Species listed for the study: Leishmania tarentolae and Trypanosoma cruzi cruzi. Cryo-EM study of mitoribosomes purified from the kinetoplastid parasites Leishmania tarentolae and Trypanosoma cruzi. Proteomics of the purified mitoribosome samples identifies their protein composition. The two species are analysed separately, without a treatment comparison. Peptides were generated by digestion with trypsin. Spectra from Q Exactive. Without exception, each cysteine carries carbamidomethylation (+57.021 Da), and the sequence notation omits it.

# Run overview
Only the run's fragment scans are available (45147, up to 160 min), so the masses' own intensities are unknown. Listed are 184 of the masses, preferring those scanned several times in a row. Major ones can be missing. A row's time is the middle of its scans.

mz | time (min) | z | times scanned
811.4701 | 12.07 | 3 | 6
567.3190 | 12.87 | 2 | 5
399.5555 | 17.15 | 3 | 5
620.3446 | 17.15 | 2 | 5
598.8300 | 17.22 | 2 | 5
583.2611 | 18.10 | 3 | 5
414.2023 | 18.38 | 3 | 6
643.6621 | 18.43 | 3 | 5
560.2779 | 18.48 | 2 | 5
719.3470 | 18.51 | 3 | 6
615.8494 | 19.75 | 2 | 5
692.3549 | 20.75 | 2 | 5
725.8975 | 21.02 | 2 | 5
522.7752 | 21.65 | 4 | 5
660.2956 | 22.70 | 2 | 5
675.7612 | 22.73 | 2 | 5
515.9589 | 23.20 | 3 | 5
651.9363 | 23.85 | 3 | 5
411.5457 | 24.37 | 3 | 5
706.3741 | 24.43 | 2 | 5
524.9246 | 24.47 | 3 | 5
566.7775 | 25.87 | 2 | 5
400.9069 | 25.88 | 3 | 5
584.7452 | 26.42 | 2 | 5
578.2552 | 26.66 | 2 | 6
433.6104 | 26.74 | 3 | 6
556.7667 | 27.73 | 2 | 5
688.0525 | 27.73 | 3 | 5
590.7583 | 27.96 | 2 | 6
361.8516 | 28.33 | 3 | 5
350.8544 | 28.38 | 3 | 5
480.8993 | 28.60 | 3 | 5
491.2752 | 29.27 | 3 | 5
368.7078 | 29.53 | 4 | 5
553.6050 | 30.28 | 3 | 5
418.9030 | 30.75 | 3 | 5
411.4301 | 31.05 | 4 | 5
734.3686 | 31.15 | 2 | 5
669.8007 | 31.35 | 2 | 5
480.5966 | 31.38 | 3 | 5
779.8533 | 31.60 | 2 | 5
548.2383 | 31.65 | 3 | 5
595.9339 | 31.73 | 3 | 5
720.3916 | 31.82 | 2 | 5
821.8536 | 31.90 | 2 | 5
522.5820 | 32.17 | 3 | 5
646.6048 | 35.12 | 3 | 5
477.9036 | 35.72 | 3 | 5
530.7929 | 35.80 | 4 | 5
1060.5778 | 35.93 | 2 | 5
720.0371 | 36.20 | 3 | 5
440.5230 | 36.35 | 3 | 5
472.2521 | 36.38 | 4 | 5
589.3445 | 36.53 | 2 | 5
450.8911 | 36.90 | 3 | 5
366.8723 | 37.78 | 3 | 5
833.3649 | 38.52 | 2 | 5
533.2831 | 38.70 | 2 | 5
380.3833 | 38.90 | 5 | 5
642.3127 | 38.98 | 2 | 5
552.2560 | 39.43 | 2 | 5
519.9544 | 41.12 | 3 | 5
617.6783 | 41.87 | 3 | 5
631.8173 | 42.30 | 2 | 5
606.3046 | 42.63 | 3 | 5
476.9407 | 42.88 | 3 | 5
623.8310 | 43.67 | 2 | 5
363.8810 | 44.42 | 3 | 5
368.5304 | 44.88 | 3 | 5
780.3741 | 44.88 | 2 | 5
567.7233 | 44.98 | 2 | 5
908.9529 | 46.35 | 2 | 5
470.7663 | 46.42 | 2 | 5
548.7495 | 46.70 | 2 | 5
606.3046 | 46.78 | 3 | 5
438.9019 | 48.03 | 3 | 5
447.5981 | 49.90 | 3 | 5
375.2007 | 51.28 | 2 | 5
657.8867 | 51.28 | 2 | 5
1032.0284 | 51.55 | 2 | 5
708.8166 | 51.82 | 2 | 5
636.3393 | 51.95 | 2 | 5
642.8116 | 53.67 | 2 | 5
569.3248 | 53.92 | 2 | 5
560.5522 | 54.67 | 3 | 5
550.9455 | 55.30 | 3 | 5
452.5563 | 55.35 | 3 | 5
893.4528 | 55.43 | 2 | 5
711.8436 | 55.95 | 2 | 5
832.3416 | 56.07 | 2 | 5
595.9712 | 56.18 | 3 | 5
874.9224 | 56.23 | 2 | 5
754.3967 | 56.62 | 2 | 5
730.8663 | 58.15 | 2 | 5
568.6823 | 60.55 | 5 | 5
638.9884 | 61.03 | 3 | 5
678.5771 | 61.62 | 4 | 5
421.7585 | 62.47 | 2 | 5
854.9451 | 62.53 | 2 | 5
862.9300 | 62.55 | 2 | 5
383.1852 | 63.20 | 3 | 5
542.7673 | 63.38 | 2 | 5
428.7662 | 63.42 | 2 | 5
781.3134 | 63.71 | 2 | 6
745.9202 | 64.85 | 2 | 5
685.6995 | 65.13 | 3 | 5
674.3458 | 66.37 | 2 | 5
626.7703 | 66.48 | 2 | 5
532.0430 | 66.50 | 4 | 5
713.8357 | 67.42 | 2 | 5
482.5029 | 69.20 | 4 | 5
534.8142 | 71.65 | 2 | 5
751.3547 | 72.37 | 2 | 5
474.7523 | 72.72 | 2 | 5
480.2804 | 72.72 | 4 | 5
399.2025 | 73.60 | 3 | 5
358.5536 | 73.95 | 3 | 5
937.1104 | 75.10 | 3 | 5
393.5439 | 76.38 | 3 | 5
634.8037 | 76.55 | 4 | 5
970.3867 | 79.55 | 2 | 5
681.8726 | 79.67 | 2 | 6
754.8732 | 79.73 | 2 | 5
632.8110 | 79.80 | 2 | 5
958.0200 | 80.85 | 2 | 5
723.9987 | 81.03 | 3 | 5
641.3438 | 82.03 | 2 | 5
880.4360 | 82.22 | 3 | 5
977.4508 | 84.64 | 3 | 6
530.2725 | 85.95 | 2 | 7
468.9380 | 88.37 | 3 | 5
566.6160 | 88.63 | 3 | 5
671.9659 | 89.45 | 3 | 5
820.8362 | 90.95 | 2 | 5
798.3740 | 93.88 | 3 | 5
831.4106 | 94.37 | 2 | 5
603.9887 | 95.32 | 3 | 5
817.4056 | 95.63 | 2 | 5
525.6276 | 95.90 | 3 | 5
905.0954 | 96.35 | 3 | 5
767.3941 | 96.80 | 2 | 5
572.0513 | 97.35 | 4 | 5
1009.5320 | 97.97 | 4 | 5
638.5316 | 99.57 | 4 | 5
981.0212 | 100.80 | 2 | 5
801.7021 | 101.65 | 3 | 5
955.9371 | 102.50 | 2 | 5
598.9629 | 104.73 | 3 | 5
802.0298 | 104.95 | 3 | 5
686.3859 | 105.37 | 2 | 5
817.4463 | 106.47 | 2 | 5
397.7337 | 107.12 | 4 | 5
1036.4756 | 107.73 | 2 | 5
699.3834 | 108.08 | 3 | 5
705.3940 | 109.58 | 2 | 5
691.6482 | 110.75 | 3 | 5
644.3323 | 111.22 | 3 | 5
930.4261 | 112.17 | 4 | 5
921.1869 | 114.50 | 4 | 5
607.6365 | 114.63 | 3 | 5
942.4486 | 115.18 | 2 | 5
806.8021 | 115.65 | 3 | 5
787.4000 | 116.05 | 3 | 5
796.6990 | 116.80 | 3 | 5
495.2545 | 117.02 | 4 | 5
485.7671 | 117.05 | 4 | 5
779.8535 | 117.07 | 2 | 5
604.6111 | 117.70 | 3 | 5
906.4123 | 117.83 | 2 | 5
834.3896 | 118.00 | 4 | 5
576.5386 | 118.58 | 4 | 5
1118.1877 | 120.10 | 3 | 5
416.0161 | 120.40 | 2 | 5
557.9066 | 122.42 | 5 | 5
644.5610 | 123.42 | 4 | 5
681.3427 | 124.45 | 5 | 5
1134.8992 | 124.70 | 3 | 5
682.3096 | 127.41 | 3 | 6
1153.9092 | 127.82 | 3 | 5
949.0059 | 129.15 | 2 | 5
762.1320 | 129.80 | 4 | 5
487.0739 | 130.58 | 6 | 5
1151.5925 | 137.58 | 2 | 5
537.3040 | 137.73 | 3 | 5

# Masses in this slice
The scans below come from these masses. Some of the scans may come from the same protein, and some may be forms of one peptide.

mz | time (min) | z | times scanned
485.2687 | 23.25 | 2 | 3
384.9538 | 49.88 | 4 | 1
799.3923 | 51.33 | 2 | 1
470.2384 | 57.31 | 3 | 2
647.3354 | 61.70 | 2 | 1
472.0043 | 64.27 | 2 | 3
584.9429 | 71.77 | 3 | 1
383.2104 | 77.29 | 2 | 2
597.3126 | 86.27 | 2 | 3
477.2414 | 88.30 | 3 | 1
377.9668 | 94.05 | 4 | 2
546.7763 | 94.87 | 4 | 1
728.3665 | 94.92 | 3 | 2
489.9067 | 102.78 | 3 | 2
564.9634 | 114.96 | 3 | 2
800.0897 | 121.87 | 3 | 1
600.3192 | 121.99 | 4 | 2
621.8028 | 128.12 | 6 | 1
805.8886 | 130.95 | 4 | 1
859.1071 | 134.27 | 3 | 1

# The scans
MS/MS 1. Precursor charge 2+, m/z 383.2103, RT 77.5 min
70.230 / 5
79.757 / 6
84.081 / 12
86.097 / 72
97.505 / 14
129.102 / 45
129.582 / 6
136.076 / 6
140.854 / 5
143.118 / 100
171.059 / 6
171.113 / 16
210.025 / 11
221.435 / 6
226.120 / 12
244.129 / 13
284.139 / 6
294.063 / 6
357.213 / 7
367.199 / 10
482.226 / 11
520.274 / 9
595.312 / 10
Assigned peaks: none made
Assignment: unidentified

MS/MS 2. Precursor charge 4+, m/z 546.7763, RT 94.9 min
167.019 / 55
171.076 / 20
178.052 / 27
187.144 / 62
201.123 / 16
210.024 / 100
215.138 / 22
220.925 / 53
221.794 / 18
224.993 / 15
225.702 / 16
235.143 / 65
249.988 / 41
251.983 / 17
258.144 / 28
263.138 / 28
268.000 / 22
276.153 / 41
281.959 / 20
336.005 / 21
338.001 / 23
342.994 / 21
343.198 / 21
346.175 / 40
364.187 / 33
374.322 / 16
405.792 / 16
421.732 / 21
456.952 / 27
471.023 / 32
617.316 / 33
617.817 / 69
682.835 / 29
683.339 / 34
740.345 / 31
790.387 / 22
Assigned peaks: 276.153 = y2 +EK, 617.316 = y10(2+), 682.835 = y11(2+) +M, 740.345 = y12(2+) +D, 263.138 = b2 +YV, 364.187 = b3 +T, 258.144 = y2-18, 346.175 = b3-18, 235.143 = a2, 343.198 = internal TLQ, 617.817 = y10(2+) 13C, 683.339 = y11(2+) 13C
Assignment: YVTLQVDMGEEQMRKVEK isolated at M+1 (very likely, 90%)
From: Uncharacterized protein (C3747_14g205, A0A2V2V5T3, Trypanosoma cruzi)

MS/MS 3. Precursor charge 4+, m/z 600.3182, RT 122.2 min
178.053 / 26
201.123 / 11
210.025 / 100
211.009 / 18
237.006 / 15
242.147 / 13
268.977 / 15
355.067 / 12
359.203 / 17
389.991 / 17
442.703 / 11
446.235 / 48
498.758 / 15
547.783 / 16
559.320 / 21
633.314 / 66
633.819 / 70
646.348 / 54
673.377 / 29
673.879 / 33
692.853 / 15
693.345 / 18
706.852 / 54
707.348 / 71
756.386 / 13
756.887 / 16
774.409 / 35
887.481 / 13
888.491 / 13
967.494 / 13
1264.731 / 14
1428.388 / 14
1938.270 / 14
Assigned peaks: 359.203 = y3 +PSR, 446.235 = y4 +S, 559.320 = y5 +L, 646.348 = y6 +S, 774.409 = y7 +Q, 201.123 = b2 +SI, 547.783 = b10(2+), 633.314 = b12(2+) +GN, 706.852 = b13(2+) +F, 756.386 = b14(2+) +V, 633.819 = b12(2+) 13C, 707.348 = b13(2+) 13C, 756.887 = b14(2+) 13C
Assignment: SIGERSDHLVGNFVLQSLSPSR (very likely, 90%)
From: Putative ATP-dependent DEAD/H RNA helicase (C3747_16g233, A0A2V2XAL4, Trypanosoma cruzi)

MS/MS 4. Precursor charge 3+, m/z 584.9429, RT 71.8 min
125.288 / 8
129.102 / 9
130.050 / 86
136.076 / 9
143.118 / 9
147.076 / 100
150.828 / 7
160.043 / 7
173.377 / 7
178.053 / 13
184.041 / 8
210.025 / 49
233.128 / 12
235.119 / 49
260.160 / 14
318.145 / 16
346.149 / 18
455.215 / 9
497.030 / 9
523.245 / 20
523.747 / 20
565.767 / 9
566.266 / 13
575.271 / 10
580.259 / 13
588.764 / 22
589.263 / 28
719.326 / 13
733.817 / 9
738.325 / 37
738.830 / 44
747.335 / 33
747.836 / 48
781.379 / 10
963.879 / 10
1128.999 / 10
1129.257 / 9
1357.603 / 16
Assigned peaks: 147.076 = y1 +Q, 260.160 = y2 +L, 235.119 = b2 +HP, 523.245 = b9(2+), 588.764 = b10(2+) +M, 747.335 = b13(2+) +PYG, 130.050 = y1-17, 346.149 = b3-18, 738.325 = b13-18(2+), 318.145 = internal PYG, 136.076 = imm. Y, 523.747 = b9(2+) 13C, 589.263 = b10(2+) 13C, 738.830 = b13-18(2+) 13C, 747.836 = b13(2+) 13C
Assignment: HPEEGPRQNMPYGLQ (very likely, 90%)
From: Putative thiosulfate sulfurtransferase, mitochondrial (C4B63_18g165, A0A2V2VMV5, Trypanosoma cruzi)

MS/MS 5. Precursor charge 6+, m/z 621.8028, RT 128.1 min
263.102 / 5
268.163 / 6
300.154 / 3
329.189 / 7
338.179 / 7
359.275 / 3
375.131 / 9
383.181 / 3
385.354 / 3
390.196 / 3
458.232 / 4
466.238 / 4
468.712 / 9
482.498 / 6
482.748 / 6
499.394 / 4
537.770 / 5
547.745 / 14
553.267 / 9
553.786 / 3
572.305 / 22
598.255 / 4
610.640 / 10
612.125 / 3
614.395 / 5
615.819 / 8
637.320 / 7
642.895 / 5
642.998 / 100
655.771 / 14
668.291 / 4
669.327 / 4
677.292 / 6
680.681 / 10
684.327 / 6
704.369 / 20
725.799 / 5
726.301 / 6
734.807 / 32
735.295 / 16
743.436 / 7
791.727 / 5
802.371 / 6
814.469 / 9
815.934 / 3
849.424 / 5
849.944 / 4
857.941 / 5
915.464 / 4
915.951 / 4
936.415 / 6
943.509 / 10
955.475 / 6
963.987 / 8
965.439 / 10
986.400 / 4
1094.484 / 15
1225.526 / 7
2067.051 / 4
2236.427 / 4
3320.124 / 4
Assigned peaks: 329.189 = y3 +GPR, 458.232 = y4 +E, 684.327 = y6 +PE, 537.770 = y9(2+) +PRH, 615.819 = y10(2+) +R, 857.941 = y14(2+), 572.305 = y14(3+), 915.464 = y15(2+) +D, 610.640 = y15(3+), 963.987 = y16(2+) +P, 642.998 = y16(3+), 680.681 = y17(3+) +L, 704.369 = y18(3+) +A, 791.727 = y20(3+) +DF, 802.371 = b7, 965.439 = b8 +Y, 1094.484 = b9 +E, 547.745 = b9(2+), 1225.526 = b10 +M, 677.292 = b11(2+) +Q, 734.807 = b12(2+) +D, 849.424 = y14-17(2+), 955.475 = y16-17(2+), 668.291 = b11-18(2+), 725.799 = b12-18(2+), 726.301 = b12-17(2+), 263.102 = internal FD, 375.131 = internal MQD
Assignment: TGPFDRQYEMQDFALPDLELERPRHPEEGPR (near certain, 99%)
From: Putative thiosulfate sulfurtransferase, mitochondrial (C4B63_18g165, A0A2V2VMV5, Trypanosoma cruzi)

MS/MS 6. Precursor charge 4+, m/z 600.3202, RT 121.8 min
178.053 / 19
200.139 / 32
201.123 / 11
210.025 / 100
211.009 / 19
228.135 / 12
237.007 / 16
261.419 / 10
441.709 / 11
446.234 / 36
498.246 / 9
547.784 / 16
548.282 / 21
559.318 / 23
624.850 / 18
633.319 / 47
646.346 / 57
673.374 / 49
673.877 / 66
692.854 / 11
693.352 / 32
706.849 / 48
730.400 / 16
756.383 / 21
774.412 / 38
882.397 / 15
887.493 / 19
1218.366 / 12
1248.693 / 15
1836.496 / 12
Same precursor as scan 3 and at about the same time. The peaks in common include scan 3's b10(2+), b12(2+), b13(2+), b14(2+), y4, y5, y6 and y7.
Assigned peaks: 446.234 = y4, 559.318 = y5 +L, 646.346 = y6 +S, 774.412 = y7 +Q, 887.493 = y8 +L, 201.123 = b2 +SI, 882.397 = b8, 441.709 = b8(2+), 498.246 = b9(2+) +L, 547.784 = b10(2+) +V, 633.319 = b12(2+) +GN, 706.849 = b13(2+) +F, 756.383 = b14(2+) +V, 548.282 = b10(2+) 13C
Assignment: SIGERSDHLVGNFVLQSLSPSR (near certain, 99%)
From: Putative ATP-dependent DEAD/H RNA helicase (C3747_16g233, A0A2V2XAL4, Trypanosoma cruzi)

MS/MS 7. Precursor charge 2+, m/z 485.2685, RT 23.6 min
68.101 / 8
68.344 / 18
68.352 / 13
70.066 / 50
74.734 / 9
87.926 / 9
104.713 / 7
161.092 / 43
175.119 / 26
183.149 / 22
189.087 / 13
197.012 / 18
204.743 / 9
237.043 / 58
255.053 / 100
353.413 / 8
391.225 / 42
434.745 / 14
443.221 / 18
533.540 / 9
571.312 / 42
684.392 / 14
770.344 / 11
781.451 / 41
Assigned peaks: 175.119 = y1 +R, 443.221 = y3 +MH, 571.312 = y4 +K, 684.392 = y5 +L, 781.451 = y6 +P, 391.225 = y6(2+), 434.745 = y7(2+) +S, 189.087 = b2 +TS, 161.092 = a2, 70.066 = imm. P
Assignment: TSPLKMHR (near certain, 99%)
From: Putative thiosulfate sulfurtransferase, mitochondrial (C4B63_18g165, A0A2V2VMV5, Trypanosoma cruzi)

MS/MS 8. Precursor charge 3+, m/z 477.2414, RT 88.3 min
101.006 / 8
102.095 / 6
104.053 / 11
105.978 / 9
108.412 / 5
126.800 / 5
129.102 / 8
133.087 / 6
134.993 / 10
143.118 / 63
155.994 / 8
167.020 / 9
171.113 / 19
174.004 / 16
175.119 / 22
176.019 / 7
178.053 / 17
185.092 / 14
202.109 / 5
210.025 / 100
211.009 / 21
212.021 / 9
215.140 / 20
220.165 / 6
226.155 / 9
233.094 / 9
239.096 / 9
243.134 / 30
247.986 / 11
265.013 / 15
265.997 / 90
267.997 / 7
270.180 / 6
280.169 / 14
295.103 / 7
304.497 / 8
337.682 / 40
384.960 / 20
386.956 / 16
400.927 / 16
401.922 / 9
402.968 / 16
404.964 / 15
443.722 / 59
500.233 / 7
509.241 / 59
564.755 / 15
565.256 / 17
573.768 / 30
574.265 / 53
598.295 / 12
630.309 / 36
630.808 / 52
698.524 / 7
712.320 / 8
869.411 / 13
Assigned peaks: 175.119 = y1 +R, 280.169 = y4(2+) +EVR, 337.682 = y5(2+) +D, 443.722 = y7(2+) +PD, 509.241 = y8(2+) +M, 573.768 = y9(2+) +E, 630.309 = y10(2+) +L, 171.113 = b2 +GL, 869.411 = y7-17, 500.233 = y8-18(2+), 564.755 = y9-18(2+), 565.256 = y9-17(2+), 143.118 = a2, 104.053 = imm. M, 630.808 = y10(2+) 13C
Assignment: GLLEMPDDEVRR (near certain, 99%)
From: Uncharacterized protein (C3747_192g149c, A0A2V2W0A3, Trypanosoma cruzi)

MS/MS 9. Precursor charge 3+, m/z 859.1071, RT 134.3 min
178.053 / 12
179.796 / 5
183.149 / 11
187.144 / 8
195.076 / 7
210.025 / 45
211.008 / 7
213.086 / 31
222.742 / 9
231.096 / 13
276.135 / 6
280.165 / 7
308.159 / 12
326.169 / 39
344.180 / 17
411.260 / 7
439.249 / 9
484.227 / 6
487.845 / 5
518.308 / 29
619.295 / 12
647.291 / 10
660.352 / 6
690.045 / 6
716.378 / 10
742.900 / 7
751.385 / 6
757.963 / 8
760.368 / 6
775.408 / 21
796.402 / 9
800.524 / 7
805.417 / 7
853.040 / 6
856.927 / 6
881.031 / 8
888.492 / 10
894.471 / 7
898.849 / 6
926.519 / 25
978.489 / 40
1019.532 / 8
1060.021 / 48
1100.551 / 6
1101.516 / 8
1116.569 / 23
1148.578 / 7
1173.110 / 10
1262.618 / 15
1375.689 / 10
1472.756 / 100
Assigned peaks: 518.308 = y4, 775.408 = y6 +QE, 888.492 = y7 +I, 1019.532 = y8 +M, 1148.578 = y9 +E, 1262.618 = y10 +N, 1375.689 = y11 +I, 1472.756 = y12 +P, 805.417 = y13(2+) +H, 978.489 = y16(2+) +FQA, 1060.021 = y17(2+) +Y, 1116.569 = y18(2+) +L, 1173.110 = y19(2+) +L, 231.096 = b2 +ET, 344.180 = b3 +L, 796.402 = y13-18(2+), 213.086 = b2-18, 326.169 = b3-18, 439.249 = b4-18, 276.135 = internal FQ, 484.227 = internal FQAH
Assignment: ETLLYFQAHPINEMIQEPFVR (near certain, 99%)
From: Uncharacterized protein (LtaPh_1912651, A0A640KEC3, Leishmania tarentolae)

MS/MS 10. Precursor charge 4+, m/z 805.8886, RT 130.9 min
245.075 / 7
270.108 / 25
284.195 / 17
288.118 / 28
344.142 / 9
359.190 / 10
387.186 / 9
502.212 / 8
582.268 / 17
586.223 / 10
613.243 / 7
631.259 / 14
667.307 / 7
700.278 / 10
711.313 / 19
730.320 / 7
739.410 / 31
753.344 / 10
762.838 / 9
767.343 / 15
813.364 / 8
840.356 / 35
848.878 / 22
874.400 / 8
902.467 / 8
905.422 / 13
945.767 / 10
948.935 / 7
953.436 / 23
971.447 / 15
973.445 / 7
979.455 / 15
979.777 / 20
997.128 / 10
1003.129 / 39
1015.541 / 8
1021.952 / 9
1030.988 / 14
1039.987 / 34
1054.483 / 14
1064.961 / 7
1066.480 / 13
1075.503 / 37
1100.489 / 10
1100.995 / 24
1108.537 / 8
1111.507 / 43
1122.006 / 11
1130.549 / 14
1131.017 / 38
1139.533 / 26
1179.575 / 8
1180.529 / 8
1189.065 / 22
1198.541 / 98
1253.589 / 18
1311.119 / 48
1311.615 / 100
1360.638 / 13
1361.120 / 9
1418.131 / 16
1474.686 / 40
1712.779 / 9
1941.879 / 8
Assigned peaks: 582.268 = y4, 711.313 = y5 +E, 840.356 = y6 +E, 953.436 = y7 +L, 1054.483 = y8 +T, 1111.507 = y9 +G, 1198.541 = y10 +S, 1311.615 = y11 +L, 1474.686 = y12 +Y, 1712.779 = y14 +TH, 1941.879 = y16 +TQ, 971.447 = y16(2+), 1039.987 = y17(2+) +H, 1075.503 = y18(2+) +A, 1139.533 = y19(2+) +Q, 1189.065 = y20(2+) +V, 1253.589 = y21(2+) +E, 1311.119 = y22(2+) +D, 874.400 = y22(3+), 1360.638 = y23(2+) +V, 1418.131 = y24(2+) +D, 945.767 = y24(3+), 979.455 = y25(3+) +T, 1003.129 = y26(3+) +A, 284.195 = b3 +VIA, 1180.529 = y10-18, 1030.988 = y17-18(2+), 1066.480 = y18-18(2+), 1131.017 = y19-17(2+), 245.075 = internal DE, 270.108 = internal ATD-18, 288.118 = internal ATD, 359.190 = internal LSGT, 387.186 = internal ATDV
Assignment: VIATDVDEVQAHTQTHYLSGTLEEFMER isolated at M+1 (near certain, 99%)
From: Putative ATP-dependent DEAD/H RNA helicase (C3747_16g233, A0A2V2XAL4, Trypanosoma cruzi)

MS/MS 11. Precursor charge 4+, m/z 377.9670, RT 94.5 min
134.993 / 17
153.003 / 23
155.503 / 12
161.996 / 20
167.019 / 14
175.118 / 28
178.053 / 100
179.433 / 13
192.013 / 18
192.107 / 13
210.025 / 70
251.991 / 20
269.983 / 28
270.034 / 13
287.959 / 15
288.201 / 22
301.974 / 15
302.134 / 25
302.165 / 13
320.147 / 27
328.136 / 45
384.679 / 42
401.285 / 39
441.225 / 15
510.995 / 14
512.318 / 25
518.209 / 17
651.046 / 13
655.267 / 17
Assigned peaks: 175.118 = y1 +R, 288.201 = y2 +I, 401.285 = y3 +L, 518.209 = b4, 655.267 = b5 +H, 328.136 = b5(2+), 384.679 = b6(2+) +L, 441.225 = b7(2+) +L, 512.318 = y4-17
Assignment: HHQDHLLVQLIR (near certain, 99%)
From: Uncharacterized protein (LtaPh_1301300, A0A640KC34, Leishmania tarentolae)

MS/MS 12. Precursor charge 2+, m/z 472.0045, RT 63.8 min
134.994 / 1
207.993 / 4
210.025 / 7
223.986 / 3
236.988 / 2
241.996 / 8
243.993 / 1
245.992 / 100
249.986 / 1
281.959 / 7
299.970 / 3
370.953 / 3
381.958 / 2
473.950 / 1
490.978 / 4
Assigned peaks: none made
Assignment: none found

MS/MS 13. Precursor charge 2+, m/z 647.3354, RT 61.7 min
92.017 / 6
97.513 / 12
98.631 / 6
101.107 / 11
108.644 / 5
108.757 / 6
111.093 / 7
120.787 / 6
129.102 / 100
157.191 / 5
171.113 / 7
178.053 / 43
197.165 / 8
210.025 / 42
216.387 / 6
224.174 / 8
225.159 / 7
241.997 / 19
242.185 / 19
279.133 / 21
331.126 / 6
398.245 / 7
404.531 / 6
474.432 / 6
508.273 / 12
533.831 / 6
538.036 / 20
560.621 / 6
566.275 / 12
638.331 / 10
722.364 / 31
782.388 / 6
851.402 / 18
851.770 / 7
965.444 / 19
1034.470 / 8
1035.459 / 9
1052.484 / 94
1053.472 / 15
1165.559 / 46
Assigned peaks: 279.133 = y2 +PY, 566.275 = y4 +MR, 722.364 = y6 +GV, 851.402 = y7 +E, 965.444 = y8 +N, 1052.484 = y9 +S, 1165.559 = y10 +L, 242.185 = b2 +KL, 508.273 = b9(2+), 1034.470 = y9-18, 1035.459 = y9-17, 224.174 = b2-18, 225.159 = b2-17, 101.107 = a1, 638.331 = precursor-18(2+), 331.126 = internal SNE
Assignment: KLSNEGVMRPY (near certain, 99%)
From: Uncharacterized protein (C3747_14g205, A0A2V2V5T3, Trypanosoma cruzi)

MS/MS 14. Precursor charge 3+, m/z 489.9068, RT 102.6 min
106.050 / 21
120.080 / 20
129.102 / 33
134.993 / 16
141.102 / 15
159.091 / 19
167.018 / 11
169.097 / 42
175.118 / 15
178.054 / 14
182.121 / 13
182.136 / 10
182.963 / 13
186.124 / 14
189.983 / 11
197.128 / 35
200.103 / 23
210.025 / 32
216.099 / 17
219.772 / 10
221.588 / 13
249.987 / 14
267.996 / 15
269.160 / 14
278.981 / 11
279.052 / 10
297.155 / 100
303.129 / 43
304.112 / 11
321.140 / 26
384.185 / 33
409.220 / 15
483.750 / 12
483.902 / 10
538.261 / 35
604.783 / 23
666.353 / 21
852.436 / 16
Assigned peaks: 175.118 = y1 +R, 409.220 = y3 +FS, 538.261 = y4 +E, 666.353 = y5 +K, 852.436 = y6 +W, 604.783 = y9-18(2+), 483.902 = precursor-18(3+), 120.080 = imm. F, 159.091 = imm. W
Assignment: QLEMNWKEFSR (near certain, 99%)
From: Uncharacterized protein (C3747_14g205, A0A2V2V5T3, Trypanosoma cruzi)

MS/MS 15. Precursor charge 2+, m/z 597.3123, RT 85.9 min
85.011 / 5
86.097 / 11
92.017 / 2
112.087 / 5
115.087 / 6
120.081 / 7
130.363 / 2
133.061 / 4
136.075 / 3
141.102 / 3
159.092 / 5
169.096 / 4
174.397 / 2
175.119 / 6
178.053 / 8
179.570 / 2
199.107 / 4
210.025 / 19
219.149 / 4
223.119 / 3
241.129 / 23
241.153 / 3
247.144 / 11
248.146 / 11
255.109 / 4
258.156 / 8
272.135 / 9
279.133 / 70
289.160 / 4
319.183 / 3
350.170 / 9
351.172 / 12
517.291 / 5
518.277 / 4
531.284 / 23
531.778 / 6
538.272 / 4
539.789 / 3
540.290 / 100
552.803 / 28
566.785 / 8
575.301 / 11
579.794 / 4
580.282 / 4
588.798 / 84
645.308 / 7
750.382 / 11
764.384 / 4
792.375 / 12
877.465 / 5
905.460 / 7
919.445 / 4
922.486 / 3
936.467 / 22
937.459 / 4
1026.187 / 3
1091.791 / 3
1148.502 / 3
Assigned peaks: 133.061 = y1 +N, 289.160 = y2 +R, 750.382 = y6, 936.467 = y7 +W, 258.156 = b2 +TR, 645.308 = b5 +WSN, 792.375 = b6 +F, 905.460 = b7 +L, 531.284 = b8(2+) +R, 272.135 = y2-17, 919.445 = y7-17, 538.272 = y8-17(2+), 241.129 = b2-17, 764.384 = a6, 877.465 = a7, 588.798 = precursor-17(2+), 86.097 = imm. L/I, 112.087 = imm. R-17, 120.081 = imm. F, 159.092 = imm. W
Assignment: TRWSNFLRN (near certain, 99%)
From: Uncharacterized protein (C3747_14g205, A0A2V2V5T3, Trypanosoma cruzi)

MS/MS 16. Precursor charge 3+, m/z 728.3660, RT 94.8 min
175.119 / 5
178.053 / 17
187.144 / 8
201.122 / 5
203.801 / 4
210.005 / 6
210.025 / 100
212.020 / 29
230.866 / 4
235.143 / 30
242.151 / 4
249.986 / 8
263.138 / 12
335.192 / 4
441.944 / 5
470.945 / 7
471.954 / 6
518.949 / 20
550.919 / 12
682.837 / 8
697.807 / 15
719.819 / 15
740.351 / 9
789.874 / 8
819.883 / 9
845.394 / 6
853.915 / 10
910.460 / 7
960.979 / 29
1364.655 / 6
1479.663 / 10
Assigned peaks: 1364.655 = y11, 682.837 = y11(2+), 740.351 = y12(2+) +D, 789.874 = y13(2+) +V, 853.915 = y14(2+) +Q, 910.460 = y15(2+) +L, 960.979 = y16(2+) +T, 263.138 = b2 +YV, 845.394 = y14-17(2+), 235.143 = a2
Assignment: YVTLQVDMGEEQMRKVEK (very likely, 90%)
From: Uncharacterized protein (C3747_14g205, A0A2V2V5T3, Trypanosoma cruzi)

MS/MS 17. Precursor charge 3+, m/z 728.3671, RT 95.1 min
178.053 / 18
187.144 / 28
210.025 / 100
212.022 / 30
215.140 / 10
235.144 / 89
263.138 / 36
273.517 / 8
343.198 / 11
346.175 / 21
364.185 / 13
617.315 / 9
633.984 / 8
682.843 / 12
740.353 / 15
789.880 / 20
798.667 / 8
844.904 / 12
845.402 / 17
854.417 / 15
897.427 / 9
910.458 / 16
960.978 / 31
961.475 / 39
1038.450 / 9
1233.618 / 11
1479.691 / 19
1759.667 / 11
The same precursor as scan 16 and at about the same time. Recurring here: scan 16's b2, y11(2+), y12(2+), y13(2+), y15(2+) and y16(2+).
Assigned peaks: 1233.618 = y10, 617.315 = y10(2+), 682.843 = y11(2+) +M, 1479.691 = y12 +D, 740.353 = y12(2+), 789.880 = y13(2+) +V, 910.458 = y15(2+) +LQ, 960.978 = y16(2+) +T, 263.138 = b2 +YV, 364.185 = b3 +T, 844.904 = y14-18(2+), 845.402 = y14-17(2+), 346.175 = b3-18, 235.144 = a2, 187.144 = internal TL-28, 215.140 = internal TL, 343.198 = internal TLQ, 961.475 = y16(2+) 13C
Assignment: YVTLQVDMGEEQMRKVEK (very likely, 90%)
From: Uncharacterized protein (C3747_14g205, A0A2V2V5T3, Trypanosoma cruzi)

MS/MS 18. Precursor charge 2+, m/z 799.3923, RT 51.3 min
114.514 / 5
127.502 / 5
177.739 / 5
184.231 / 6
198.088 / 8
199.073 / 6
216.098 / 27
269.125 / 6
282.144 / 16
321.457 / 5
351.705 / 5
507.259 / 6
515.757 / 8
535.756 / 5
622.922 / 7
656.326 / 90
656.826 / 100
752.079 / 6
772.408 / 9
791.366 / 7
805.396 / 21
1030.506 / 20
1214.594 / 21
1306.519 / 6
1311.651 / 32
Assigned peaks: 805.396 = y6, 1030.506 = y8 +PQ, 515.757 = y8(2+), 1214.594 = y10 +PS, 1311.651 = y11 +P, 656.326 = y11(2+), 216.098 = b2 +NT, 198.088 = b2-18, 199.073 = b2-17, 269.125 = b3-18, 282.144 = internal PPS, 507.259 = internal PPSPQ, 656.826 = y11(2+) 13C
Assignment: NTAPPSPQPNYQQR (very likely, 90%)
From: Putative ATP-dependent DEAD/H RNA helicase (C3747_16g233, A0A2V2XAL4, Trypanosoma cruzi)

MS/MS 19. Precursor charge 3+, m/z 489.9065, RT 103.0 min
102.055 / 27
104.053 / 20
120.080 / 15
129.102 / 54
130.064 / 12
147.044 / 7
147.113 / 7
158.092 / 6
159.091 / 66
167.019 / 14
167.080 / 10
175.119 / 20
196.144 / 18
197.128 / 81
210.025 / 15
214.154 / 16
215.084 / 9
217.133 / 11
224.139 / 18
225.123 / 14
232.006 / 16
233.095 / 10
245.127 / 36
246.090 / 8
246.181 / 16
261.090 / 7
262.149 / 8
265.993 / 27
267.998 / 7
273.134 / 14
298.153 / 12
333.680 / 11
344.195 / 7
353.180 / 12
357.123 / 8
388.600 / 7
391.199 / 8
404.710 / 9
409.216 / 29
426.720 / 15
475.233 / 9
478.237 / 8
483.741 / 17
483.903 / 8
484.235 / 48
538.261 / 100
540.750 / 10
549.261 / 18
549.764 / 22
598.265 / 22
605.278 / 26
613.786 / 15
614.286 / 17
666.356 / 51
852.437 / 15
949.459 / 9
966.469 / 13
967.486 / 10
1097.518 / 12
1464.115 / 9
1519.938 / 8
Same precursor as scan 14 and at about the same time. Shared peaks include scan 14's y1, y3, y4, y5 and y6.
Assigned peaks: 175.119 = y1 +R, 262.149 = y2 +S, 409.216 = y3 +F, 538.261 = y4 +E, 666.356 = y5 +K, 333.680 = y5(2+), 852.437 = y6 +W, 426.720 = y6(2+), 966.469 = y7 +N, 483.741 = y7(2+), 1097.518 = y8 +M, 549.261 = y8(2+), 613.786 = y9(2+) +E, 158.092 = y1-17, 245.127 = y2-17, 949.459 = y7-17, 475.233 = y7-17(2+), 540.750 = y8-17(2+), 605.278 = y9-17(2+), 224.139 = b2-18, 225.123 = b2-17, 353.180 = b3-18, 598.265 = b5-18, 214.154 = a2, 483.903 = precursor-18(3+), 484.235 = precursor-17(3+), 233.095 = internal EM-28, 246.090 = internal MN, 261.090 = internal EM, 102.055 = imm. E, 104.053 = imm. M, 120.080 = imm. F, 159.091 = imm. W, 549.764 = y8(2+) 13C, 614.286 = y9(2+) 13C
Assignment: QLEMNWKEFSR (near certain, 99%)
From: Uncharacterized protein (C3747_14g205, A0A2V2V5T3, Trypanosoma cruzi)

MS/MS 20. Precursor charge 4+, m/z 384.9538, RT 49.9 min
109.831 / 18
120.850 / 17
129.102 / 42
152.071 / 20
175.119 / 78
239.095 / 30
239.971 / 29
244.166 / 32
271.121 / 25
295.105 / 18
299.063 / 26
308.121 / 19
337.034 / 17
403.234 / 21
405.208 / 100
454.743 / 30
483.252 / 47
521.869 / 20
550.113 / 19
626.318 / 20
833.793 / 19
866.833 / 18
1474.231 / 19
Assigned peaks: 175.119 = y1 +R, 405.208 = y6(2+), 454.743 = y7(2+) +V, 483.252 = y8(2+) +G
Assignment: KLSNEGVMRPYSR (very likely, 90%)
From: Uncharacterized protein (C3747_14g205, A0A2V2V5T3, Trypanosoma cruzi)

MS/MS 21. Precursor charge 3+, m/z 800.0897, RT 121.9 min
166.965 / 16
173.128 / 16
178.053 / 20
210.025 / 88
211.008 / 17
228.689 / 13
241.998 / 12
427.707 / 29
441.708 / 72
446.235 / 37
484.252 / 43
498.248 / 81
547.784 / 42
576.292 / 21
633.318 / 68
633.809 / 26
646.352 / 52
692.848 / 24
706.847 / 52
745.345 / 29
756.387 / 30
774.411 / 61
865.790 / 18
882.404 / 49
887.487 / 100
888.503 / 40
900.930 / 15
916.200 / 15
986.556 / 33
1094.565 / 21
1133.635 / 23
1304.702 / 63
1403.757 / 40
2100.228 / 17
Same neutral mass as scan 3, in a different charge state and at about the same time. Shared peaks include that scan's b10(2+), b12(2+), b13(2+), b14(2+), y4, y6 and y7.
Assigned peaks: 446.235 = y4, 646.352 = y6 +SL, 774.411 = y7 +Q, 887.487 = y8 +L, 986.556 = y9 +V, 1133.635 = y10 +F, 1304.702 = y12 +GN, 1403.757 = y13 +V, 745.345 = b7, 882.404 = b8 +H, 441.708 = b8(2+), 498.248 = b9(2+) +L, 1094.565 = b10 +V, 547.784 = b10(2+), 576.292 = b11(2+) +G, 633.318 = b12(2+) +N, 706.847 = b13(2+) +F, 756.387 = b14(2+) +V, 173.128 = a2
Assignment: SIGERSDHLVGNFVLQSLSPSR (near certain, 99%)
From: Putative ATP-dependent DEAD/H RNA helicase (C3747_16g233, A0A2V2XAL4, Trypanosoma cruzi)

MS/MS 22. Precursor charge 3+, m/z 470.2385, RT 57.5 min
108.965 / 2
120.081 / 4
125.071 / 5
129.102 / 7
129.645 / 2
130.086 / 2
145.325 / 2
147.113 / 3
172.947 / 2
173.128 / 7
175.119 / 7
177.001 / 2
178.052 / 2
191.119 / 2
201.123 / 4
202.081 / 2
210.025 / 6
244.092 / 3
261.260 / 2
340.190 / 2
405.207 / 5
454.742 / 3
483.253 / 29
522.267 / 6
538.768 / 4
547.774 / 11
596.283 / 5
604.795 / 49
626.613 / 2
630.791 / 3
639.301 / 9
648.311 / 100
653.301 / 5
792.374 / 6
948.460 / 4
Relative to scan 20, the neutral mass is about 128.09 Da lighter. The peaks in common include that scan's y1, y6(2+), y7(2+) and y8(2+).
Assigned peaks: 175.119 = y1 +R, 522.267 = y4 +PYS, 405.207 = y6(2+) +MR, 454.742 = y7(2+) +V, 483.253 = y8(2+) +G, 547.774 = y9(2+) +E, 604.795 = y10(2+) +N, 648.311 = y11(2+) +S, 201.123 = b2 +LS, 792.374 = y6-17, 538.768 = y9-18(2+), 596.283 = y10-17(2+), 639.301 = y11-18(2+), 173.128 = a2, 202.081 = internal SN, 244.092 = internal NE
Assignment: LSNEGVMRPYSR (near certain, 99%)
From: Uncharacterized protein (C3747_14g205, A0A2V2V5T3, Trypanosoma cruzi)

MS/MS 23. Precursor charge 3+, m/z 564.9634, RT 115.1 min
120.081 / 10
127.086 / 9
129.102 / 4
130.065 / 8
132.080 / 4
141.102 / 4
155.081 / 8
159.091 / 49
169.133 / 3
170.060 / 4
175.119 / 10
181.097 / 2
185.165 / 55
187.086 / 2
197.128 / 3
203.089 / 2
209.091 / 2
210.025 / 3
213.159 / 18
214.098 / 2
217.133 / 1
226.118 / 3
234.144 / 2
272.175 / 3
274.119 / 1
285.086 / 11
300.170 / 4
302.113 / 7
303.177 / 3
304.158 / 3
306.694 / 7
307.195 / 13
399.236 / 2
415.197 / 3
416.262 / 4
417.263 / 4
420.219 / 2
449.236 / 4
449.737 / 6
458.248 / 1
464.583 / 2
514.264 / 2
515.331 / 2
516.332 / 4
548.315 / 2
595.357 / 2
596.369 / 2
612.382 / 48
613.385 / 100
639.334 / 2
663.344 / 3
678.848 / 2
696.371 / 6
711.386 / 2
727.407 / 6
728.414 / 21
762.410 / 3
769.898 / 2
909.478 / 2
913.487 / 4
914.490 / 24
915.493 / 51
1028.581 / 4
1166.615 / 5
Assigned peaks: 234.144 = y2 +SK, 420.219 = y3 +W, 548.315 = y4 +K, 663.344 = y5 +D, 762.410 = y6 +V, 909.478 = y7 +F, 1166.615 = y10 +SGI, 696.371 = y12(2+) +PQ, 464.583 = y12(3+), 769.898 = y13(2+) +F, 155.081 = b2 +GP, 129.102 = y1-18, 639.334 = y11-17(2+), 127.086 = a2, 120.081 = imm. F, 159.091 = imm. W
Assignment: GPFPQSGIFVDKWSK (near certain, 99%)
From: Putative thiosulfate sulfurtransferase, mitochondrial (C4B63_18g165, A0A2V2VMV5, Trypanosoma cruzi)

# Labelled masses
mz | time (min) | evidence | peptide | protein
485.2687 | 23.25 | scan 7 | TSPLKMHR | Putative thiosulfate sulfurtransferase, mitochondrial (A0A2V2VMV5)
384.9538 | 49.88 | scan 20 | KLSNEGVMRPYSR | Uncharacterized protein (A0A2V2V5T3)
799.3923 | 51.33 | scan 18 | NTAPPSPQPNYQQR | Putative ATP-dependent DEAD/H RNA helicase (A0A2V2XAL4)
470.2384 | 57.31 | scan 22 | LSNEGVMRPYSR | Uncharacterized protein (A0A2V2V5T3)
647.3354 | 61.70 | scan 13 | KLSNEGVMRPY | Uncharacterized protein (A0A2V2V5T3)
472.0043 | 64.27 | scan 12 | no label | -
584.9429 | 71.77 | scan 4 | HPEEGPRQNMPYGLQ | Putative thiosulfate sulfurtransferase, mitochondrial (A0A2V2VMV5)
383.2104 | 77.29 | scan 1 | no label | -
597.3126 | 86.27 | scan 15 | TRWSNFLRN | Uncharacterized protein (A0A2V2V5T3)
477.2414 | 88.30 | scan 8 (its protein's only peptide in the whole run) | GLLEMPDDEVRR | Uncharacterized protein (A0A2V2W0A3) (rests on one peptide)
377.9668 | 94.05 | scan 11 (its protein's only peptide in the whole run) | HHQDHLLVQLIR | Uncharacterized protein (A0A640KC34) (rests on one peptide)
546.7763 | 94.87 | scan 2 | YVTLQVDMGEEQMRKVEK isolated at M+1 | Uncharacterized protein (A0A2V2V5T3)
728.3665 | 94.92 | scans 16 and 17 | YVTLQVDMGEEQMRKVEK | Uncharacterized protein (A0A2V2V5T3)
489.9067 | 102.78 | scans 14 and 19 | QLEMNWKEFSR | Uncharacterized protein (A0A2V2V5T3)
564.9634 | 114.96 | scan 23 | GPFPQSGIFVDKWSK | Putative thiosulfate sulfurtransferase, mitochondrial (A0A2V2VMV5)
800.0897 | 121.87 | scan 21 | SIGERSDHLVGNFVLQSLSPSR | Putative ATP-dependent DEAD/H RNA helicase (A0A2V2XAL4)
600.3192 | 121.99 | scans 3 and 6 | SIGERSDHLVGNFVLQSLSPSR | Putative ATP-dependent DEAD/H RNA helicase (A0A2V2XAL4)
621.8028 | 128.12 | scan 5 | TGPFDRQYEMQDFALPDLELERPRHPEEGPR | Putative thiosulfate sulfurtransferase, mitochondrial (A0A2V2VMV5)
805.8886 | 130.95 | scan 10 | VIATDVDEVQAHTQTHYLSGTLEEFMER isolated at M+1 | Putative ATP-dependent DEAD/H RNA helicase (A0A2V2XAL4)
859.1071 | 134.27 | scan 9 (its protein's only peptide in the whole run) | ETLLYFQAHPINEMIQEPFVR | Uncharacterized protein (A0A640KEC3) (rests on one peptide)

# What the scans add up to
- Scans 2, 13, 14, 15, 16, 17, 19, 20 and 22: 6 peptides of Uncharacterized protein (C3747_14g205, A0A2V2V5T3, Trypanosoma cruzi). These scans cover residues 38-50, 64-81 and 141-160 of its 160 residues.
- Scans 3, 6, 10, 18 and 21: 3 peptides of Putative ATP-dependent DEAD/H RNA helicase (C3747_16g233, A0A2V2XAL4, Trypanosoma cruzi). These scans cover residues 60-81, 364-391 and 394-407 of its 769 residues.
- Scans 4, 5, 7 and 23: 4 peptides of Putative thiosulfate sulfurtransferase, mitochondrial (C4B63_18g165, A0A2V2VMV5, Trypanosoma cruzi). These scans cover residues 88-95, 188-202 and 209-247 of its 247 residues.